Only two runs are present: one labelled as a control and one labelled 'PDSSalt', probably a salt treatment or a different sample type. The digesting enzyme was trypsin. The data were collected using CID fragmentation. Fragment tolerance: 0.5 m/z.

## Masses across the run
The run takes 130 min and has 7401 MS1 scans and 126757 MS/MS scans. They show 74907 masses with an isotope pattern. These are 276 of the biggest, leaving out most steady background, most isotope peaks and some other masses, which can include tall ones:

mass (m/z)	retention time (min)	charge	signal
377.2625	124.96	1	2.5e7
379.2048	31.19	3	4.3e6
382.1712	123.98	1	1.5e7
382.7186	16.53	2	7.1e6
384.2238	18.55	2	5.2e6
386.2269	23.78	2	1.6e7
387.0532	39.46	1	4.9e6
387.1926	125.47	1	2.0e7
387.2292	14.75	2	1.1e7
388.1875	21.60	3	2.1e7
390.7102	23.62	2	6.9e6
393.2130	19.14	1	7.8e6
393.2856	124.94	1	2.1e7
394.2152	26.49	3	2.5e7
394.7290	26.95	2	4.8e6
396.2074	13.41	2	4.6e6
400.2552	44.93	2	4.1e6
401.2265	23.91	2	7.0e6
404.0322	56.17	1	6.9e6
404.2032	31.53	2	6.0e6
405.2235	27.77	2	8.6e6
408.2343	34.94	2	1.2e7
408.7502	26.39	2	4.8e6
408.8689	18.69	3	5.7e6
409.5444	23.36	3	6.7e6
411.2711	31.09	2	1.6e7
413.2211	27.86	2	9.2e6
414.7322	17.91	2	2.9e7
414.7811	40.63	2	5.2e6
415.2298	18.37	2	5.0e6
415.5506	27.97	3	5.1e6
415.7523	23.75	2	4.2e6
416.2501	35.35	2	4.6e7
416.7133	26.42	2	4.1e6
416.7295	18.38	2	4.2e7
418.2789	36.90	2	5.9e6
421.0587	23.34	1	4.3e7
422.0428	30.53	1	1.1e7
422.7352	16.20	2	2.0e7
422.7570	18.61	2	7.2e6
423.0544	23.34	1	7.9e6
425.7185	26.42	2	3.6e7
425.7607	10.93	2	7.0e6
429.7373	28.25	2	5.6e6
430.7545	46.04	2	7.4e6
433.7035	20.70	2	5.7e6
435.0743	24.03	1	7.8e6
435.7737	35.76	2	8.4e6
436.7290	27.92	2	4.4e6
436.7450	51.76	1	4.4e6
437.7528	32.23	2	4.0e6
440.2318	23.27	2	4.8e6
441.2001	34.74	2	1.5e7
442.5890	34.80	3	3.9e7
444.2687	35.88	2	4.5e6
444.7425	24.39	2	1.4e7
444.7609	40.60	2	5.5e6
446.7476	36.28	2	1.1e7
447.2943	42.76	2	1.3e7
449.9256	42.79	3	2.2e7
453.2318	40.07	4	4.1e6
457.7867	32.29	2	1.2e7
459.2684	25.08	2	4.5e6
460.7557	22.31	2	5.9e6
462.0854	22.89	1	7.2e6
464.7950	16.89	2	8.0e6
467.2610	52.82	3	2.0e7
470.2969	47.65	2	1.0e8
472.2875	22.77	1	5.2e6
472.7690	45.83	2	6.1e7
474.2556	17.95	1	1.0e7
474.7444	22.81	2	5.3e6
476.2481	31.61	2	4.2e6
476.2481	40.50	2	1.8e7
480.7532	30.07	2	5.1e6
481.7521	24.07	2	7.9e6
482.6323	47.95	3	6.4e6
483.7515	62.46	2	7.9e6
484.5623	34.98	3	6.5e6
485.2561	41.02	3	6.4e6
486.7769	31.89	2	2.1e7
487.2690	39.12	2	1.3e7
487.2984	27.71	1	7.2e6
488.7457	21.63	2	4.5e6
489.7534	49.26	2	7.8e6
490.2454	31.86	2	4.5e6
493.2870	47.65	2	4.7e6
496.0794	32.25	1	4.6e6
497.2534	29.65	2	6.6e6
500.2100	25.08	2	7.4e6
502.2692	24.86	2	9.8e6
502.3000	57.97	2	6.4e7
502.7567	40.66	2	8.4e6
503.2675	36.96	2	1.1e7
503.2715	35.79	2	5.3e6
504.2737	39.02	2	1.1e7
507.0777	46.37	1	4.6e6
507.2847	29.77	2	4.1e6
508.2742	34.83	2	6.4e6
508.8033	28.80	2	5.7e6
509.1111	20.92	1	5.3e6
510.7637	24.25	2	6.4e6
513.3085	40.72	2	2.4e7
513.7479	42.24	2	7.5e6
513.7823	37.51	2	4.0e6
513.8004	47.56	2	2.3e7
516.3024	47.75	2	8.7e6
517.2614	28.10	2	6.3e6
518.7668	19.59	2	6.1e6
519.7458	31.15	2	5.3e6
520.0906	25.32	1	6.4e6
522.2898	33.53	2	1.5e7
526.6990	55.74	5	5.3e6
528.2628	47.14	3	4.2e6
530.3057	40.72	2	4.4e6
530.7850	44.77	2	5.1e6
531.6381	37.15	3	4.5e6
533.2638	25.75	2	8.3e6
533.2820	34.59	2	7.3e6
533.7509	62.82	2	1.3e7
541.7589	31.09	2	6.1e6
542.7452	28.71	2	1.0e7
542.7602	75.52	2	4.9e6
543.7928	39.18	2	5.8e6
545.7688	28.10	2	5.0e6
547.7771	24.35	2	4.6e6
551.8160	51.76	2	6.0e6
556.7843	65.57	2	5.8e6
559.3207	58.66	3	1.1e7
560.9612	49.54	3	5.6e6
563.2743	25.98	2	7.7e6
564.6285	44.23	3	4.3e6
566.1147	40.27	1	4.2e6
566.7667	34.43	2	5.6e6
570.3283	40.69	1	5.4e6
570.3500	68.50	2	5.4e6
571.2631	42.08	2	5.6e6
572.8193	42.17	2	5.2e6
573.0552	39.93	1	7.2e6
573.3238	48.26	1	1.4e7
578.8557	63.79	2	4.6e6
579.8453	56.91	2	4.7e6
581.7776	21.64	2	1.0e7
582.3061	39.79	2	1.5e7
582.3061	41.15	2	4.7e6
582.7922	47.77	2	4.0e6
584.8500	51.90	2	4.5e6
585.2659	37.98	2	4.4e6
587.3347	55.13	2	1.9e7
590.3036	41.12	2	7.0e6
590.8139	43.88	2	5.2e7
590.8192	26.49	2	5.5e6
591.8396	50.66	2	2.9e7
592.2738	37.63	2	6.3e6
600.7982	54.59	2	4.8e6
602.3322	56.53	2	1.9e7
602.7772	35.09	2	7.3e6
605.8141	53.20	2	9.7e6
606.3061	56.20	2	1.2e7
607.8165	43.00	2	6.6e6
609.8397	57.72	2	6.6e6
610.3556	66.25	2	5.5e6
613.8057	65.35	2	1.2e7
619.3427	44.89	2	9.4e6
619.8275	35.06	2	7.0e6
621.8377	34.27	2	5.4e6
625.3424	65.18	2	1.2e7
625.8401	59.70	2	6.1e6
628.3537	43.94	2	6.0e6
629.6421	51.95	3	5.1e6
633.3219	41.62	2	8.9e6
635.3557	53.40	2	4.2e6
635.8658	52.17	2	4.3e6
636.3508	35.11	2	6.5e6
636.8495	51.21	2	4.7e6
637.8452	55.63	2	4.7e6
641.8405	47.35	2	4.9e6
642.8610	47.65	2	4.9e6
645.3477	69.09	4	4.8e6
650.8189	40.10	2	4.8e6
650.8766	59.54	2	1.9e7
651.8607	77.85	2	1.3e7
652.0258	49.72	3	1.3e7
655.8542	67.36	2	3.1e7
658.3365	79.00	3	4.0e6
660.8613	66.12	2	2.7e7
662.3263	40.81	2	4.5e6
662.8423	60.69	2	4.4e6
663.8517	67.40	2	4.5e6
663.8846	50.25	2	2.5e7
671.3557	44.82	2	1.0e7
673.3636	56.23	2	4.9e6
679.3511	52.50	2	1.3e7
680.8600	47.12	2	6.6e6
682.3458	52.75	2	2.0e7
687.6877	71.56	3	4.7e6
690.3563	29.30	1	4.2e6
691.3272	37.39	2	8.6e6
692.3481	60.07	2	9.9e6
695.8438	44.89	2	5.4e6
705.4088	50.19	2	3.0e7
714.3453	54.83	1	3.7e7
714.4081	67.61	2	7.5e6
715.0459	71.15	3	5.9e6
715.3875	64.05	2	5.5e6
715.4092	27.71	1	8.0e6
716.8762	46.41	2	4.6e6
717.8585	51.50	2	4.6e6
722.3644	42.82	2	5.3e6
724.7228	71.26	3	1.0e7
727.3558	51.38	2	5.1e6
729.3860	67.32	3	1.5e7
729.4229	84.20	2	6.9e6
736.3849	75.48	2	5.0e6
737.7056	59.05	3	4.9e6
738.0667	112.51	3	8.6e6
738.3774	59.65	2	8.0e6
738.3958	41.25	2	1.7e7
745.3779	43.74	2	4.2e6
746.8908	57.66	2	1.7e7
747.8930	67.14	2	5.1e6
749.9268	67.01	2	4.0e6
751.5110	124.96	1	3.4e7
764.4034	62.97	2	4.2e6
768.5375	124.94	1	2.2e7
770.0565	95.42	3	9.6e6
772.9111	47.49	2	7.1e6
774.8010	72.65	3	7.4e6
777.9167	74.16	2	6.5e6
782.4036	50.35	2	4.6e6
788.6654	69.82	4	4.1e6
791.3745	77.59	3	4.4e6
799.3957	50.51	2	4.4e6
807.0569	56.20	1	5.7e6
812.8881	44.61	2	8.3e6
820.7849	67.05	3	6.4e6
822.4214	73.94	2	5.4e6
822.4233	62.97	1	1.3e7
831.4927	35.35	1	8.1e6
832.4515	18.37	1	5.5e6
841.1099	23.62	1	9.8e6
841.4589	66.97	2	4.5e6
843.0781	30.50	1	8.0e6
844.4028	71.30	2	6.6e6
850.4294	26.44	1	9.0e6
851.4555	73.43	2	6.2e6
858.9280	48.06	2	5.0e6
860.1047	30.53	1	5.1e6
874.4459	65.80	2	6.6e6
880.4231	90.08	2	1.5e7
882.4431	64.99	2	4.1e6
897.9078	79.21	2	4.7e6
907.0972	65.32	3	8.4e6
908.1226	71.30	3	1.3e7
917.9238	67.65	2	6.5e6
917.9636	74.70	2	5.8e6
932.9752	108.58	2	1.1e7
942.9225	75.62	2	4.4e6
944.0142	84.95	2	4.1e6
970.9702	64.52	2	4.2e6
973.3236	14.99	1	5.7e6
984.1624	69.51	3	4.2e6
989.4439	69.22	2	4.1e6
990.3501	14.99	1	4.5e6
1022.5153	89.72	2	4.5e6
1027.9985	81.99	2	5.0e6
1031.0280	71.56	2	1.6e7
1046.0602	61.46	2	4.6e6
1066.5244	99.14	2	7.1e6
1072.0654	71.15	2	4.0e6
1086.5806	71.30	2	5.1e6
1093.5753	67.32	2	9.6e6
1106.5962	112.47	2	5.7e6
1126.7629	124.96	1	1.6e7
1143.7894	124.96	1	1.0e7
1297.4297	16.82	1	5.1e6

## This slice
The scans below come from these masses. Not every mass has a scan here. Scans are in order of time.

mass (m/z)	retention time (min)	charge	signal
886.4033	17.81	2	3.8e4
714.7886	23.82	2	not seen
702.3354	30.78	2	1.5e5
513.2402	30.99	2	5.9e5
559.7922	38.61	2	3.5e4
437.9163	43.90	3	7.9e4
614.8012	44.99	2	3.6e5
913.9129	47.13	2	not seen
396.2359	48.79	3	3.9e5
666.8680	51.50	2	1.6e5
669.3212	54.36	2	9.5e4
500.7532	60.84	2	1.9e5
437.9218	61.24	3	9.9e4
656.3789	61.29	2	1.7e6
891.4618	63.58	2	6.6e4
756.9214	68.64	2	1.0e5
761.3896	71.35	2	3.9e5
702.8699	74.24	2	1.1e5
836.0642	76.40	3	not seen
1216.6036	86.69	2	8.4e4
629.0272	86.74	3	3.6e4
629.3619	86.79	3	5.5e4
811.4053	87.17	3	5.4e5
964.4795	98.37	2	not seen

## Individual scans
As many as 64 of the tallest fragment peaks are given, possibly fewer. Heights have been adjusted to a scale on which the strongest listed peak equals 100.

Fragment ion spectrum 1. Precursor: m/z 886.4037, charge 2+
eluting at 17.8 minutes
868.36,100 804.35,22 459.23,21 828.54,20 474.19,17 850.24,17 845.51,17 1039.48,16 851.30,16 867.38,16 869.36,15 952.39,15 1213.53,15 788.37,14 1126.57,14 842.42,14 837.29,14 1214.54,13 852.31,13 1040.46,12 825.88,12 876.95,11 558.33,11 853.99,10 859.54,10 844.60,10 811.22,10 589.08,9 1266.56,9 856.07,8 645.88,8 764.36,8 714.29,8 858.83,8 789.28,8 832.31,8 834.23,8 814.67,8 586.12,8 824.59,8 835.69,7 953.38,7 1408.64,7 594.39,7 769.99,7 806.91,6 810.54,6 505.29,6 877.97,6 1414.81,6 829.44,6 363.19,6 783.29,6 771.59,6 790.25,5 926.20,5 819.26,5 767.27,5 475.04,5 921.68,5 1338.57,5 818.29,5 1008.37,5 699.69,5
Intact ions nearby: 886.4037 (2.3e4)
Identified fragments: 363.19: y3 +SEK, 505.29: y5 +AA, 764.36: y8 +STA, 952.39: y10 +TS, 1039.48: y11 +S, 1126.57: y12 +S, 1213.53: y13 +S, 771.59: y16^2 +QAE, 806.91: y17^2 +A, 558.33: b6, 819.26: b9 +SSS, 1266.56: b14, 1408.64: b16 +AA, 834.23: y9-17, 714.29: b8-18, 876.95: p-18^2, 953.38: y10 iso1, 1040.46: y11 iso1, 1214.54: y13 iso1
Interpretation: ASAQAESSSTSSTAAASEK picked at isotope +1 [99%]

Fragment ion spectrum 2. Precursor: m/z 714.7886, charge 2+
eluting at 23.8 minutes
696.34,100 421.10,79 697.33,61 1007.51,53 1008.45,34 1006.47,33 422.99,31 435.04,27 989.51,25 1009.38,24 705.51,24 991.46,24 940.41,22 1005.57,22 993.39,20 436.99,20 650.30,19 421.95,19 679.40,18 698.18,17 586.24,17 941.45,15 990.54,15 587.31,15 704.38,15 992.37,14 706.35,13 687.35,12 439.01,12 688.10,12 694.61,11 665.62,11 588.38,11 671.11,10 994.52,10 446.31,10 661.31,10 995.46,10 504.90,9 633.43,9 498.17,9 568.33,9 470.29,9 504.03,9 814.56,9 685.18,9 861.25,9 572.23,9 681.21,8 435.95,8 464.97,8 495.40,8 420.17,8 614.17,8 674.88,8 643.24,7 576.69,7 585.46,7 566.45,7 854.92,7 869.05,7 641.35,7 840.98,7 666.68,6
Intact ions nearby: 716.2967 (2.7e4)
Identified fragments: 446.31: y4, 940.41: y8, 576.69: y10-18^2, 470.29: b4-18, 705.51: p-18^2, 941.45: y8 iso1
Interpretation: C(+57.02)PTEGC(+57.02)NYEAAR picked at isotope +1 [35%]

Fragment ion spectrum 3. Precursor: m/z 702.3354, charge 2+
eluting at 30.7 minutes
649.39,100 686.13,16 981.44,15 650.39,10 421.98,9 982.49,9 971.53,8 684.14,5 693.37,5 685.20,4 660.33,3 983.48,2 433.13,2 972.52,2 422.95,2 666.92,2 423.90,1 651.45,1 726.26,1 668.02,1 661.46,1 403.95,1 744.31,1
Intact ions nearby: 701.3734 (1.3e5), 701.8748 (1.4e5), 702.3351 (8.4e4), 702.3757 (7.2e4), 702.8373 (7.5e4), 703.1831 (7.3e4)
Identified fragments: 660.33: y6, 971.53: y9 +PDV, 433.13: b4, 744.31: b7 +PDV, 693.37: p-18^2, 661.46: y6 iso1, 972.52: y9 iso1
Interpretation: TDDTPDVSQVQAK [90%]

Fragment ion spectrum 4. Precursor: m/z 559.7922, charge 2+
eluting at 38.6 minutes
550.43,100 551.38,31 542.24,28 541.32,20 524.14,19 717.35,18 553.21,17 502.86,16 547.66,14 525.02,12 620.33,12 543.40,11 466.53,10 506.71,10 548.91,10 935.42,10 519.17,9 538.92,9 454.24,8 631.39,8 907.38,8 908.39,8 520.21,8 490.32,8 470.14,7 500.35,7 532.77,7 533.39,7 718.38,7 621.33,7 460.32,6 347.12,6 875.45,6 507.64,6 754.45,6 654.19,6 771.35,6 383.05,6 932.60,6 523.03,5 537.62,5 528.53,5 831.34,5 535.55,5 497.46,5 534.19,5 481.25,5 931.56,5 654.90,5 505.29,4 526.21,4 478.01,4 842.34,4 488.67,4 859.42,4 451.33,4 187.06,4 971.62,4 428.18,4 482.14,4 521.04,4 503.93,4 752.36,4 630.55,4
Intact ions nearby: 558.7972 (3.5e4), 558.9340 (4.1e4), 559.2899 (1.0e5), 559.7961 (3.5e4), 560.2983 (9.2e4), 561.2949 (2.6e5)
Identified fragments: nothing assigned
Interpretation: no peptide assigned

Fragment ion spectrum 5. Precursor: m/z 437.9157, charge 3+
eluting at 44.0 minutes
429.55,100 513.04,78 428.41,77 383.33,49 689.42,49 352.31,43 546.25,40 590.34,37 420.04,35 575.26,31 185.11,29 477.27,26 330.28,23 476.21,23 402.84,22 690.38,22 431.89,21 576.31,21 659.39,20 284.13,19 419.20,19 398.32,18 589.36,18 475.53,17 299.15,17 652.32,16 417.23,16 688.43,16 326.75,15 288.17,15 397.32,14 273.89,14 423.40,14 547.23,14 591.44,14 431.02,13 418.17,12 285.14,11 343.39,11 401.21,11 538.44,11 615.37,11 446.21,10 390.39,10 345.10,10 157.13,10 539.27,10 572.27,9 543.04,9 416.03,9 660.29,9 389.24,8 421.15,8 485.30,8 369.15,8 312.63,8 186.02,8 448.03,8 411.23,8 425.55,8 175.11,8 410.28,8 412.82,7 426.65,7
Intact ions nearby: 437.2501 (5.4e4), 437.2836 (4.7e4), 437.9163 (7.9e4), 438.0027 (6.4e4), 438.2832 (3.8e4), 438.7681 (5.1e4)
Identified fragments: 175.11: y1 +R, 288.17: y2 +I, 417.23: y3 +E, 546.25: y4 +E, 659.39: y5 +L, 330.28: y5^2, 345.10: b3 +SKE, 652.32: b6 +PPL, 326.75: b6^2, 383.33: b7^2 +L, 448.03: b8^2 +E, 157.13: y1-18, 431.89: p-18^3, 547.23: y4 iso1, 660.29: y5 iso1
Interpretation: SKEPPLLEEIR picked at isotope +1 [99%]

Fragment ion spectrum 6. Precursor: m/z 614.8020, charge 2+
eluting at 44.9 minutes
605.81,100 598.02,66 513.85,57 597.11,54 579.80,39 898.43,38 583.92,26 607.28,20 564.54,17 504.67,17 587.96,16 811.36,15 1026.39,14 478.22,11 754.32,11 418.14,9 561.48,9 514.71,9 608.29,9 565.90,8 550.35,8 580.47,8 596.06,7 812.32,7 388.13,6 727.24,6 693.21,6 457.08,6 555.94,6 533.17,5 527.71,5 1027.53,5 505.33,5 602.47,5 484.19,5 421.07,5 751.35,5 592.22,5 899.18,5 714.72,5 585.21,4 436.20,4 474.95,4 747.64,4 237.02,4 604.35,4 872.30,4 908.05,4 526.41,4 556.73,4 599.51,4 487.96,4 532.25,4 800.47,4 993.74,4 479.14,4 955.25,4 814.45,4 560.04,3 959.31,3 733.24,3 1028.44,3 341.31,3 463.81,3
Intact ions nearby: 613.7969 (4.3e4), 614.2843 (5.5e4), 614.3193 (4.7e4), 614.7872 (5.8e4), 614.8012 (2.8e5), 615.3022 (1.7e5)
Identified fragments: 421.07: y3 +FVR, 478.22: y4 +G, 607.28: y5 +E, 754.32: y6 +F, 811.36: y7 +G, 898.43: y8 +S, 1026.39: y9 +Q, 513.85: y9^2, 564.54: y10^2 +T, 418.14: b4, 751.35: b7 +GFE, 504.67: y9-18^2, 457.08: b5-18, 733.24: b7-18, 605.81: p-18^2, 479.14: y4 iso1, 608.29: y5 iso1, 812.32: y7 iso1, 1027.53: y9 iso1
Interpretation: TTQSGFEGFVR [99%]

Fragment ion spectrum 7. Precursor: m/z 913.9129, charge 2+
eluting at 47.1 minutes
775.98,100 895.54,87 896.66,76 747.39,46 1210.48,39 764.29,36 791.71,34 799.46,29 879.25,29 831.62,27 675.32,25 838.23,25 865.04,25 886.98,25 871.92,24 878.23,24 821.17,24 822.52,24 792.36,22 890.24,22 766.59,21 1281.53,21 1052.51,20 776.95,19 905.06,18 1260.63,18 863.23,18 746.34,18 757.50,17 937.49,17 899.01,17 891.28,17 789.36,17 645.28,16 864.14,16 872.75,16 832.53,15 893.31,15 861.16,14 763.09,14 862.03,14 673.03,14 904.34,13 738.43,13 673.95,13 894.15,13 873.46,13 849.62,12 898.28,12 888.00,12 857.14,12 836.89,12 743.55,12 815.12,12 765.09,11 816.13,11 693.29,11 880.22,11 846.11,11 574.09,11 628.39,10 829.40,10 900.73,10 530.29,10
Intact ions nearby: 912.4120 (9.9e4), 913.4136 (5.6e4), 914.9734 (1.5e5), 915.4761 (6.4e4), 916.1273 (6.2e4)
Identified fragments: 530.29: y4, 645.28: y5 +D, 937.49: y7 +YE, 1052.51: y8 +D, 1210.48: y10 +GT, 1281.53: y11 +A, 747.39: y13^2 +PD, 775.98: y14^2 +G, 890.24: b9, 905.06: p-18^2
Interpretation: IYGPDAGTDYEDNQLR [99%]

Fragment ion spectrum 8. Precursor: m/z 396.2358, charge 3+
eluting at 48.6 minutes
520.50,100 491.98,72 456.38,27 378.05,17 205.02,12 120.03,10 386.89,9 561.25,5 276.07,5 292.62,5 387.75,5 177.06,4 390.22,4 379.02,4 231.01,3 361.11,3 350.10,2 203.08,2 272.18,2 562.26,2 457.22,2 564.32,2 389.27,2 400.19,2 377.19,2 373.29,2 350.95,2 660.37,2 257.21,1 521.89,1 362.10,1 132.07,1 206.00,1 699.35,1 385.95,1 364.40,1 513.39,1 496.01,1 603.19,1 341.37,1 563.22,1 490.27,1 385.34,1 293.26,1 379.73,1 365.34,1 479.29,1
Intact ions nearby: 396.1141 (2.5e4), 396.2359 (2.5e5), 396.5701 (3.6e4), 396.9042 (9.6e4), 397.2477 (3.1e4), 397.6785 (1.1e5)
Identified fragments: 272.18: y2 +PR, 292.62: y5^2 +ALK, 350.10: y6^2 +D, 456.38: y8^2 +LV, 491.98: y9^2 +A, 520.50: y10^2 +G, 205.02: b2 +FG, 276.07: b3 +A, 177.06: a2, 390.22: p-18^3, 120.03: imm F
Interpretation: FGALVDALKPR [99%]

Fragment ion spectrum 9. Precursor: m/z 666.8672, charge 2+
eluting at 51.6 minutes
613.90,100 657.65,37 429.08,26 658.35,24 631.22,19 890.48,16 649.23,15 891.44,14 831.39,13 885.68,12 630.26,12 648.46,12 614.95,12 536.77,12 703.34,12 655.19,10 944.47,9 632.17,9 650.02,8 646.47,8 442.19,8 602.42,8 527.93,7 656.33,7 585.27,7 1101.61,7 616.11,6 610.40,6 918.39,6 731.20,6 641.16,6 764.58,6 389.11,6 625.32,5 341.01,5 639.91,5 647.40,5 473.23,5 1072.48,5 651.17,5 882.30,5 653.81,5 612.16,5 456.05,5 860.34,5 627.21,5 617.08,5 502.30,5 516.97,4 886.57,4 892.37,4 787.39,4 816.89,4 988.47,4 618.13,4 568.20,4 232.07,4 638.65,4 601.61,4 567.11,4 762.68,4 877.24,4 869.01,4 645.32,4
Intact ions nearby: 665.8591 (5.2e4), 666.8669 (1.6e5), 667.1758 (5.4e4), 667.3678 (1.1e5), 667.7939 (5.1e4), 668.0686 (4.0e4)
Identified fragments: 232.07: y2 +GR, 473.23: y4 +QI, 703.34: y6 +TE, 831.39: y7 +Q, 944.47: y8 +L, 1072.48: y9 +Q, 536.77: y9^2, 610.40: y10^2 +F, 389.11: b3 +IFQ, 502.30: b4 +L, 630.26: b5 +Q, 860.34: b7 +TE, 988.47: b8 +Q, 1101.61: b9 +I, 585.27: y5-17, 657.65: p-18^2
Interpretation: IFQLQTEQIGR [99%]

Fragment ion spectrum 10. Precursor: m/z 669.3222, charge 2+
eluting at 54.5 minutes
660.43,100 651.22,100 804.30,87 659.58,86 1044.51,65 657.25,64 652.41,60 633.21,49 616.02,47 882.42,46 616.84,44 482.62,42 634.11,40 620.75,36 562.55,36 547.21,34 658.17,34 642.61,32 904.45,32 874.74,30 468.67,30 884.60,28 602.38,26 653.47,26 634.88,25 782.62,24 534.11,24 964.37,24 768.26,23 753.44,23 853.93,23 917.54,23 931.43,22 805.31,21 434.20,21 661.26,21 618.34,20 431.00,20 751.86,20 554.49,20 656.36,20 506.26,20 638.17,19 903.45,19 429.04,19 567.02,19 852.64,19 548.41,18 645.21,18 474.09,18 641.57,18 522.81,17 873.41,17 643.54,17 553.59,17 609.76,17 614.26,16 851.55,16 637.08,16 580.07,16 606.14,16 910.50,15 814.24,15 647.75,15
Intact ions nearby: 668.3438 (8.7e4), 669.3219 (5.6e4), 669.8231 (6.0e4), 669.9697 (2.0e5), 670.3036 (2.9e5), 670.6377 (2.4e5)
Identified fragments: 434.20: y3 +QMR, 547.21: y4 +L, 804.30: y6 +EQ, 917.54: y7 +I, 534.11: b5, 904.45: b8 +EQL, 645.21: b6-18, 660.43: p-18^2, 805.31: y6 iso1
Interpretation: MSAMIEQLQMR [90%]

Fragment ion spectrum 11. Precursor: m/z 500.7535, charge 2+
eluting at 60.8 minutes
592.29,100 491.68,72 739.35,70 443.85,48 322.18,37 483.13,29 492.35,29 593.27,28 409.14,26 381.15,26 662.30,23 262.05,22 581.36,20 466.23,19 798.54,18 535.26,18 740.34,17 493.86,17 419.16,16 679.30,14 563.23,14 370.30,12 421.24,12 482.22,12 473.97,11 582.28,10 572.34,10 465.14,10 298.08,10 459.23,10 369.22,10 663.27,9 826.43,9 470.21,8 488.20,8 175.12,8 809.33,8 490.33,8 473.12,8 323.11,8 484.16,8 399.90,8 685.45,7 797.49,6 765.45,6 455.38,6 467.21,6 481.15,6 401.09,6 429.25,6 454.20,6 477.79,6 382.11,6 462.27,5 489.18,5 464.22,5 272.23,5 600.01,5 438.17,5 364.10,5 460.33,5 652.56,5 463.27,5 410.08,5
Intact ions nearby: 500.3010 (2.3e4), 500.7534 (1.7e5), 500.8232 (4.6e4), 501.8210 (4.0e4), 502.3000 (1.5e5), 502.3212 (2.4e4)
Identified fragments: 175.12: y1 +R, 322.18: y2 +F, 421.24: y3 +V, 535.26: y4 +N, 592.29: y5 +G, 739.35: y6 +F, 370.30: y6^2, 443.85: y7^2 +F, 262.05: b3 +GGF, 409.14: b4 +F, 466.23: b5 +G, 679.30: b7 +NV, 826.43: b8 +F, 563.23: b6-17, 662.30: b7-17, 809.33: b8-17, 381.15: a4, 438.17: a5, 491.68: p-18^2, 410.08: b4 iso1, 467.21: b5 iso1, 593.27: y5 iso1, 663.27: b7-17 iso1, 740.34: y6 iso1
Interpretation: GGFFGNVFR [99%]

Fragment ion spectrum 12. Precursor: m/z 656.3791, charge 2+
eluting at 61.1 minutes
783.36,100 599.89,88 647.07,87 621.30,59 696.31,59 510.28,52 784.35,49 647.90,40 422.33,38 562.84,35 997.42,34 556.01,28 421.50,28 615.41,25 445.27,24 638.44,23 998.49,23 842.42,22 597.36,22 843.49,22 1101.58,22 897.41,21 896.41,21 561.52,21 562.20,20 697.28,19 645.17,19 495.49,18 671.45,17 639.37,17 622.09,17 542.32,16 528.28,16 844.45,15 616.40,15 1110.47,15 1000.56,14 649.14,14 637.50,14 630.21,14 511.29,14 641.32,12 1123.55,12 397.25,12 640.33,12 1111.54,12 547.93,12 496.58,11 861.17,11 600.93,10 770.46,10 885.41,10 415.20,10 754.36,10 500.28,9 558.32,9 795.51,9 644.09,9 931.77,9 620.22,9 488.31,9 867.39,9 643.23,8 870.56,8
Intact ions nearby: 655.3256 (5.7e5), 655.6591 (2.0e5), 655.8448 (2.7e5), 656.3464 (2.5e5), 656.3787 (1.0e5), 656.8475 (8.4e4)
Identified fragments: 445.27: y4, 558.32: y5 +L, 671.45: y6 +L, 770.46: y7 +V, 885.41: y8 +D, 1000.56: y9 +D, 1101.58: y10 +T, 599.89: y11^2 +P, 542.32: b5, 641.32: b6 +V, 754.36: b7 +L, 867.39: b8 +L, 647.07: p-18^2
Interpretation: LPTDDVLLGQIK [99%]

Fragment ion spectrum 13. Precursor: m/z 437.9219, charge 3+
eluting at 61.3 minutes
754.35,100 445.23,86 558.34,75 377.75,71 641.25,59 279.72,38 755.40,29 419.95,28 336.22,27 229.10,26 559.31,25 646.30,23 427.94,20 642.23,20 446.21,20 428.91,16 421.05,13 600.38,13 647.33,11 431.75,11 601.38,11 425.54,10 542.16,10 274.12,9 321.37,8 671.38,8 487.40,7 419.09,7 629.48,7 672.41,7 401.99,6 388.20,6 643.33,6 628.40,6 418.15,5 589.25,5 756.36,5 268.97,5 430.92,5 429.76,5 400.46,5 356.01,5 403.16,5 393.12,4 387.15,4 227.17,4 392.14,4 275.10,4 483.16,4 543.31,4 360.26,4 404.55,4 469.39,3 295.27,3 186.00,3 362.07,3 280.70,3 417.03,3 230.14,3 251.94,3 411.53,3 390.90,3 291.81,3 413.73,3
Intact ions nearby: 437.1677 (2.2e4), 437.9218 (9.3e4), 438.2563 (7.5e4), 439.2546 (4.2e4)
Same neutral mass as scan 12, in a different charge state and at about the same time. Shared peaks include scan 12's b5, b6, b7, y4, y5 and y6.
Identified fragments: 388.20: y3 +QIK, 445.23: y4 +G, 558.34: y5 +L, 279.72: y5^2, 671.38: y6 +L, 336.22: y6^2, 542.16: b5, 641.25: b6 +V, 321.37: b6^2, 754.35: b7 +L, 377.75: b7^2, 446.21: y4 iso1, 543.31: b5 iso1, 559.31: y5 iso1, 642.23: b6 iso1, 755.40: b7 iso1
Interpretation: LPTDDVLLGQIK [90%]

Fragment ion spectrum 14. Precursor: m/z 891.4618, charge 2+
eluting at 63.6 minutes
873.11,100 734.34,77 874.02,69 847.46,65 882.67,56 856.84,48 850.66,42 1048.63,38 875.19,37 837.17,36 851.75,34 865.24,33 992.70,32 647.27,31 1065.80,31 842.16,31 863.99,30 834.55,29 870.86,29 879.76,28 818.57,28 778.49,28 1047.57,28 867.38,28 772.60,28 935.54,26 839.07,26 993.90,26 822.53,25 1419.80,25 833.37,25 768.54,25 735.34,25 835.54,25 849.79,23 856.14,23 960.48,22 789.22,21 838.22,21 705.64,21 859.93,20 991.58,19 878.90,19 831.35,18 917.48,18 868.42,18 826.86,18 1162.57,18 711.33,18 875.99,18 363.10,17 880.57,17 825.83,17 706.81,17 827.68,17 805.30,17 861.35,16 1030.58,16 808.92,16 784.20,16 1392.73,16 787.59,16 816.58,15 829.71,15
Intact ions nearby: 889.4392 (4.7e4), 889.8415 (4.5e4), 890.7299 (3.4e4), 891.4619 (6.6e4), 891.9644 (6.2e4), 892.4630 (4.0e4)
Identified fragments: 363.10: y3 +SEK, 647.27: y6 +NAV, 734.34: y7 +S, 847.46: y8 +I, 960.48: y9 +L, 1047.57: y10 +S, 1162.57: y11 +D, 1392.73: y13 +TE, 778.49: y14^2 +Y, 735.34: b6, 822.53: b7 +S, 935.54: b8 +L, 1048.63: b9 +I, 1419.80: b13, 917.48: b8-18, 1030.58: b9-18 or y10-17, 882.67: p-18^2
Interpretation: LLYTEDSLISNAVSEK [99%]

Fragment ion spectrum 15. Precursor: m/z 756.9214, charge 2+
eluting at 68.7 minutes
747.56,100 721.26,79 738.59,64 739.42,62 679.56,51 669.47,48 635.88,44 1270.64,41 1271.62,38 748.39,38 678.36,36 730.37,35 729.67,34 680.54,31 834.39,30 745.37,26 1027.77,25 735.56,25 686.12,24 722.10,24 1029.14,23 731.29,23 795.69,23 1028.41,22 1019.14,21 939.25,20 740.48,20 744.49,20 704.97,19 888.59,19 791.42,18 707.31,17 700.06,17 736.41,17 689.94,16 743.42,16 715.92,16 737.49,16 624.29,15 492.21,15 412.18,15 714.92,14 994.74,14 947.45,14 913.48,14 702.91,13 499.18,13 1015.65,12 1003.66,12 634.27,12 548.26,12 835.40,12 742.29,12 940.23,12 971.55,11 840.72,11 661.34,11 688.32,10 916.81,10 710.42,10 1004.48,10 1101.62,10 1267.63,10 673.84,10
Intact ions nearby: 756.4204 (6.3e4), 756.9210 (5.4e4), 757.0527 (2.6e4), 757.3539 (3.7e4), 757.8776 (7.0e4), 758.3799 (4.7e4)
Identified fragments: 634.27: y5, 834.39: y7 +SI, 947.45: y8 +L, 1270.64: y11 +PLL, 635.88: y11^2, 678.36: b6, 548.26: b5-17, 661.34: b6-17, 747.56: p-18^2, 835.40: y7 iso1, 1271.62: y11 iso1
Interpretation: QIPLLLSIDEQDK picked at isotope +1 [65%]

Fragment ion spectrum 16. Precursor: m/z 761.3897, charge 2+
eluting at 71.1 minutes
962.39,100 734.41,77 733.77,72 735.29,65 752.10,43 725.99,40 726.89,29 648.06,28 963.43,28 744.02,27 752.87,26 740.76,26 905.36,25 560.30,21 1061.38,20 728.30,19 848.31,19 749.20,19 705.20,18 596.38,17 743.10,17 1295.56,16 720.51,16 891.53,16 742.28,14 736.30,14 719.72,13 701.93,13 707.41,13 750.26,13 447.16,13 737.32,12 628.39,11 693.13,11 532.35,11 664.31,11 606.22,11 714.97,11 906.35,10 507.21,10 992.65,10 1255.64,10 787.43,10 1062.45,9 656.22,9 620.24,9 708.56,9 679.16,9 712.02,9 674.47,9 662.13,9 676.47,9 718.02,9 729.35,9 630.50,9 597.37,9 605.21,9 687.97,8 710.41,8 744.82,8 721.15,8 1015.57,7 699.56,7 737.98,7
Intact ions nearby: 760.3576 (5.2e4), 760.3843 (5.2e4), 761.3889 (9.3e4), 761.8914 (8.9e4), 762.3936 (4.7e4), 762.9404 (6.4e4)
Identified fragments: 507.21: y4, 620.24: y5 +L, 735.29: y6 +D, 848.31: y7 +I, 905.36: y8 +G, 962.39: y9 +G, 1061.38: y10 +V, 1295.56: y12 +SF, 560.30: b5, 787.43: b8 +GGI, 1015.57: b10 +DL, 532.35: a5, 752.10: p-18^2, 736.30: y6 iso1, 906.35: y8 iso1, 963.43: y9 iso1, 1062.45: y10 iso1
Interpretation: ILSFVGGIDLC(+57.02)DGR [80%]; ILSFVGGLDLC(+57.02)DGR [15%]

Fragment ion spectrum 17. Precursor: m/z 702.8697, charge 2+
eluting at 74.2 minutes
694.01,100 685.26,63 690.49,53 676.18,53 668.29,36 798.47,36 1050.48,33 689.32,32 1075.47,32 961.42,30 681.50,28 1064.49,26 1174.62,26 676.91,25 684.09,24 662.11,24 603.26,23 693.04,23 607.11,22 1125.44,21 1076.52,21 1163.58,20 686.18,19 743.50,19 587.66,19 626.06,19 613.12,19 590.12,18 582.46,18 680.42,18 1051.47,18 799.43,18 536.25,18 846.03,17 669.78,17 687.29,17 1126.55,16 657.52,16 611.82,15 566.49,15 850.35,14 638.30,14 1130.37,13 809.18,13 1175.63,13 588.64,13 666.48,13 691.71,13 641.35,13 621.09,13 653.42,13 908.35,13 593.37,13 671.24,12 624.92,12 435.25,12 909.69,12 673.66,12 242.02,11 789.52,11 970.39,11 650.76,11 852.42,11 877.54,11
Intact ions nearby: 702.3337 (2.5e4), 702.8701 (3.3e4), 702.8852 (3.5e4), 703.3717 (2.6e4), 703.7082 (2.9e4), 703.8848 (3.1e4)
Identified fragments: 435.25: y3 +FLR, 536.25: y4 +T, 798.47: y6 +VY, 961.42: y7 +Y, 1075.47: y8 +N, 1174.62: y9 +V, 607.11: b5, 970.39: b8 +VYT, 590.12: b5-17, 689.32: b6-17, 852.42: b7-17, 694.01: p-18^2, 799.43: y6 iso1, 1076.52: y8 iso1, 1175.63: y9 iso1
Interpretation: MVVNYVYTFLR [90%]

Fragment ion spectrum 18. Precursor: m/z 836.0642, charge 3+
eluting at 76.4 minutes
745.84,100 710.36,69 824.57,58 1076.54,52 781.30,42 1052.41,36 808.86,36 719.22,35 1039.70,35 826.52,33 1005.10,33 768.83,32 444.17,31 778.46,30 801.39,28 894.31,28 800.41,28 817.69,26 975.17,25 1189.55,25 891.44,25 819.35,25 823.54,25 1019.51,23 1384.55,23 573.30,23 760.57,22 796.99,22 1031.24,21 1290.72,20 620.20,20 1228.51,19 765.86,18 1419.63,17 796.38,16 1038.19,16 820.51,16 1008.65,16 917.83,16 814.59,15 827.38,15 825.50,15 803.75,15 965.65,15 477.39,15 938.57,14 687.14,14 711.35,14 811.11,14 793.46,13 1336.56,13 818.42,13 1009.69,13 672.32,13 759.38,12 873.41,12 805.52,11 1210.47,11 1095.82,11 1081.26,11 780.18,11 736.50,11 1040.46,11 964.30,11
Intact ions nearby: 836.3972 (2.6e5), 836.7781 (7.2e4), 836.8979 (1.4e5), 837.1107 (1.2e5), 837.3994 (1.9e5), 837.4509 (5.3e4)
Identified fragments: 477.39: y9^2, 687.14: y13^2, 768.83: y14^2 +Y, 824.57: y15^2 +L, 917.83: y16^2 +W, 975.17: y17^2 +N, 1039.70: y18^2 +E, 1189.55: y21^2 +DAL
Interpretation: GADALENWLYTNGFPATSIHGDR picked at isotope +1 [85%]

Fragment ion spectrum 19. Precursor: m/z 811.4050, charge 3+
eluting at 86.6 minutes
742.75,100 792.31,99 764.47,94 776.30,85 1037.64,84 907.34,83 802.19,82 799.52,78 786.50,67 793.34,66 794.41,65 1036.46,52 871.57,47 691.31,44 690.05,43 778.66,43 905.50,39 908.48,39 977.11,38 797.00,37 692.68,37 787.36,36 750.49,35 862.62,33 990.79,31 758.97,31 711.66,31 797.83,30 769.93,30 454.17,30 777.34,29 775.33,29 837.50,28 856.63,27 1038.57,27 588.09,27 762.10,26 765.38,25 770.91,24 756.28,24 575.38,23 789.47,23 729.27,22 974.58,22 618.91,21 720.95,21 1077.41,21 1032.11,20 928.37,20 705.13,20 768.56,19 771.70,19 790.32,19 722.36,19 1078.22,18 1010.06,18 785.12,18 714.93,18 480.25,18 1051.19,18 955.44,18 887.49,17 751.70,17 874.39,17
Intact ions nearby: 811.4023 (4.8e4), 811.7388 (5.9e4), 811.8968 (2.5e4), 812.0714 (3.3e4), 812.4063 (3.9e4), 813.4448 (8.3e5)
Identified fragments: 480.25: y4, 792.31: y7 +PNT, 907.34: y8 +D, 454.17: y8^2, 1036.46: y9 +E, 575.38: y10^2 +L, 618.91: y11^2 +S, 692.68: y12^2 +F, 720.95: y13^2 +G, 764.47: y14^2 +S, 871.57: y16^2 +LT, 928.37: y17^2 +L, 691.31: b6, 905.50: b8 +LT, 977.11: b18^2, 775.33: y7-17, 887.49: b8-18, 908.48: y8 iso1
Interpretation: LFETSLLTSGFSLEDPNTFGTR [99%]

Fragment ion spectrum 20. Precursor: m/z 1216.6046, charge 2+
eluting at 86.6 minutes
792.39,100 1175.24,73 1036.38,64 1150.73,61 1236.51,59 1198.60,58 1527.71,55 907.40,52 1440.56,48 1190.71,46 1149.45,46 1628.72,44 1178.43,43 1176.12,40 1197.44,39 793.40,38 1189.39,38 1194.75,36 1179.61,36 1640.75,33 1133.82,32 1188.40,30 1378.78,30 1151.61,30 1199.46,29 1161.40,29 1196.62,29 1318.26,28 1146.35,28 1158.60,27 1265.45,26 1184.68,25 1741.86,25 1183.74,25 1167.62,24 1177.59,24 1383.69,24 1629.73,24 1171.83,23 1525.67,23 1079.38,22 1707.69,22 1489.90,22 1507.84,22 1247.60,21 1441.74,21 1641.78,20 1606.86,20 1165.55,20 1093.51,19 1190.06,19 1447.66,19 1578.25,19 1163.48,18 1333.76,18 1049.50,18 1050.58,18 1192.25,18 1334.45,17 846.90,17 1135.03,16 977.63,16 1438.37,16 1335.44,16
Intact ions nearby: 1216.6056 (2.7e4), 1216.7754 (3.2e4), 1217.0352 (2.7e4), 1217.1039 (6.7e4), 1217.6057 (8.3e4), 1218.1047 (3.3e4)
Same neutral mass as scan 19, at another charge and at about the same time. The peaks in common include scan 19's y7, y8 and y9.
Identified fragments: 792.39: y7, 907.40: y8 +D, 1036.38: y9 +E, 1149.45: y10 +L, 1236.51: y11 +S, 1383.69: y12 +F, 1440.56: y13 +G, 1527.71: y14 +S, 1628.72: y15 +T, 1741.86: y16 +L, 1049.50: b10, 1196.62: b11 +F, 1525.67: b14 +SLE, 1640.75: b15 +D, 793.40: y7 iso1, 1441.74: y13 iso1, 1629.73: y15 iso1, 1641.78: b15 iso1
Interpretation: LFETSLLTSGFSLEDPNTFGTR [90%]

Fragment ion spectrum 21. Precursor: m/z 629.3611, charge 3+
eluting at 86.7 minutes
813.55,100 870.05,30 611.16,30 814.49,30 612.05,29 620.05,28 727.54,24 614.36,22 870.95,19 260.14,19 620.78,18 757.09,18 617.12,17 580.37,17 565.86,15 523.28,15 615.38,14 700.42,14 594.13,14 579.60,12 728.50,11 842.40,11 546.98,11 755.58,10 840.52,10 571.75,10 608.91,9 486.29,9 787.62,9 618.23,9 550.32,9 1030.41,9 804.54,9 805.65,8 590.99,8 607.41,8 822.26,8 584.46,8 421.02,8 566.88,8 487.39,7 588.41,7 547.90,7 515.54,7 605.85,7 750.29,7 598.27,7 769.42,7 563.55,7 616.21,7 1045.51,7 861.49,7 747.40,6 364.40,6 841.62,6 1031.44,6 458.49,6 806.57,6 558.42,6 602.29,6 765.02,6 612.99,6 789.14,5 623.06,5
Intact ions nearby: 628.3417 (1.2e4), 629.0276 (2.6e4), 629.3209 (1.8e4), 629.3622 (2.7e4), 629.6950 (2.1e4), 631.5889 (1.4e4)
Identified fragments: 260.14: y2 +LK, 486.29: y4 +IL, 614.36: y5 +Q, 727.54: y6 +I, 364.40: y6^2, 840.52: y7 +I, 765.02: y13^2, 822.26: y14^2 +D, 769.42: b7, 1045.51: b9 +FE, 523.28: b9^2, 579.60: b10^2 +I, 700.42: b12^2 +IQ, 757.09: b13^2 +I, 813.55: b14^2 +L, 870.05: b15^2 +L, 804.54: b14-18^2, 728.50: y6 iso1, 841.62: y7 iso1
Interpretation: LKDPDAEFEIIQILLK picked at isotope +1 [99%]

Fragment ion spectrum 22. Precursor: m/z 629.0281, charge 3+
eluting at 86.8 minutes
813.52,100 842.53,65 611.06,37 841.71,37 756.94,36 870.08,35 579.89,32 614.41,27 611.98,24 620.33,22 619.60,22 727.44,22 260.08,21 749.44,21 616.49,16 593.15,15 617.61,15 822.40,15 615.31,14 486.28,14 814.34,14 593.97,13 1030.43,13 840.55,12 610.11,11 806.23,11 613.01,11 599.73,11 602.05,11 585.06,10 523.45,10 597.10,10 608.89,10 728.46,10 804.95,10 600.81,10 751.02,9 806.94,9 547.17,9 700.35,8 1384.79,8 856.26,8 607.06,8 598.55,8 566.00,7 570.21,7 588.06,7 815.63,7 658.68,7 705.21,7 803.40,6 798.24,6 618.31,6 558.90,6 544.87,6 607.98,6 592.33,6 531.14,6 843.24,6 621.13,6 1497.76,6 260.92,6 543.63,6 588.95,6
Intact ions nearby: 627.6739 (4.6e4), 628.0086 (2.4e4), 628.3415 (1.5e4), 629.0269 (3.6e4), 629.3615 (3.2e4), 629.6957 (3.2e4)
Identified fragments: 260.08: y2 +LK, 486.28: y4 +IL, 614.41: y5 +Q, 727.44: y6 +I, 840.55: y7 +I, 558.90: y9^2 +FE, 822.40: y14^2, 523.45: b9^2, 579.89: b10^2 +I, 700.35: b12^2 +IQ, 756.94: b13^2 +I, 813.52: b14^2 +L, 870.08: b15^2 +L, 615.31: y5 iso1, 728.46: y6 iso1
Interpretation: LKDPDAEFEIIQILLK [99%]

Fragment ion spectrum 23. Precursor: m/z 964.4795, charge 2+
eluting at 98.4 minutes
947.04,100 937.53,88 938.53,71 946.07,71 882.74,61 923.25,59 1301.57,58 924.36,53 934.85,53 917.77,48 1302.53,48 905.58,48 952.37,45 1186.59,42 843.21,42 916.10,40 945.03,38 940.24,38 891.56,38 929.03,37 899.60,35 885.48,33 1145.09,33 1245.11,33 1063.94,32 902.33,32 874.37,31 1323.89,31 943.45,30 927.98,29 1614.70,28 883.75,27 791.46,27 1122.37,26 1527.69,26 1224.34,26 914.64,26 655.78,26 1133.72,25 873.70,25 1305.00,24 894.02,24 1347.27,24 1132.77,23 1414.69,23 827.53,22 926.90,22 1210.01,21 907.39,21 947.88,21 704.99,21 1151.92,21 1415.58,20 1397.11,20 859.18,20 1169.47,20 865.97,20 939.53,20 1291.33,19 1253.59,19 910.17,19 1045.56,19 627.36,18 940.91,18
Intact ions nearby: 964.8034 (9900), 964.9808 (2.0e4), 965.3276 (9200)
Identified fragments: 1186.59: y10, 1301.57: y11 +D, 1414.69: y12 +L, 1527.69: y13 +L, 1614.70: y14 +S, 627.36: b6, 1169.47: y10-17, 1302.53: y11 iso1, 1415.58: y12 iso1
Interpretation: EAISLLDTFYEDLVDGK [90%]

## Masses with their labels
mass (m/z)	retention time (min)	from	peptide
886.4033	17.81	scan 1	ASAQAESSSTSSTAAASEK picked at isotope +1
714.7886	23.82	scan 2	C(+57.02)PTEGC(+57.02)NYEAAR picked at isotope +1 (only a guess)
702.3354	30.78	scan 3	TDDTPDVSQVQAK
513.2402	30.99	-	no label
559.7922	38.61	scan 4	no label
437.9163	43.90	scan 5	SKEPPLLEEIR picked at isotope +1
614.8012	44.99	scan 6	TTQSGFEGFVR
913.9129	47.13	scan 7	IYGPDAGTDYEDNQLR
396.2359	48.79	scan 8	FGALVDALKPR
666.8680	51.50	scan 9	IFQLQTEQIGR
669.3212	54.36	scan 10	MSAMIEQLQMR
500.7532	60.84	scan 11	GGFFGNVFR
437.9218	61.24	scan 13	LPTDDVLLGQIK
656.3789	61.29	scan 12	LPTDDVLLGQIK
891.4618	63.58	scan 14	LLYTEDSLISNAVSEK
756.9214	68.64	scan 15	QIPLLLSIDEQDK picked at isotope +1 (uncertain)
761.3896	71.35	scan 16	ILSFVGGIDLC(+57.02)DGR (I or L uncertain)
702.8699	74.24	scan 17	MVVNYVYTFLR
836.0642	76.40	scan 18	GADALENWLYTNGFPATSIHGDR picked at isotope +1
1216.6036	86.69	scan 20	LFETSLLTSGFSLEDPNTFGTR
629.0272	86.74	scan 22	LKDPDAEFEIIQILLK
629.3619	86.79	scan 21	LKDPDAEFEIIQILLK picked at isotope +1
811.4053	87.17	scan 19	LFETSLLTSGFSLEDPNTFGTR
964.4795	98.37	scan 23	EAISLLDTFYEDLVDGK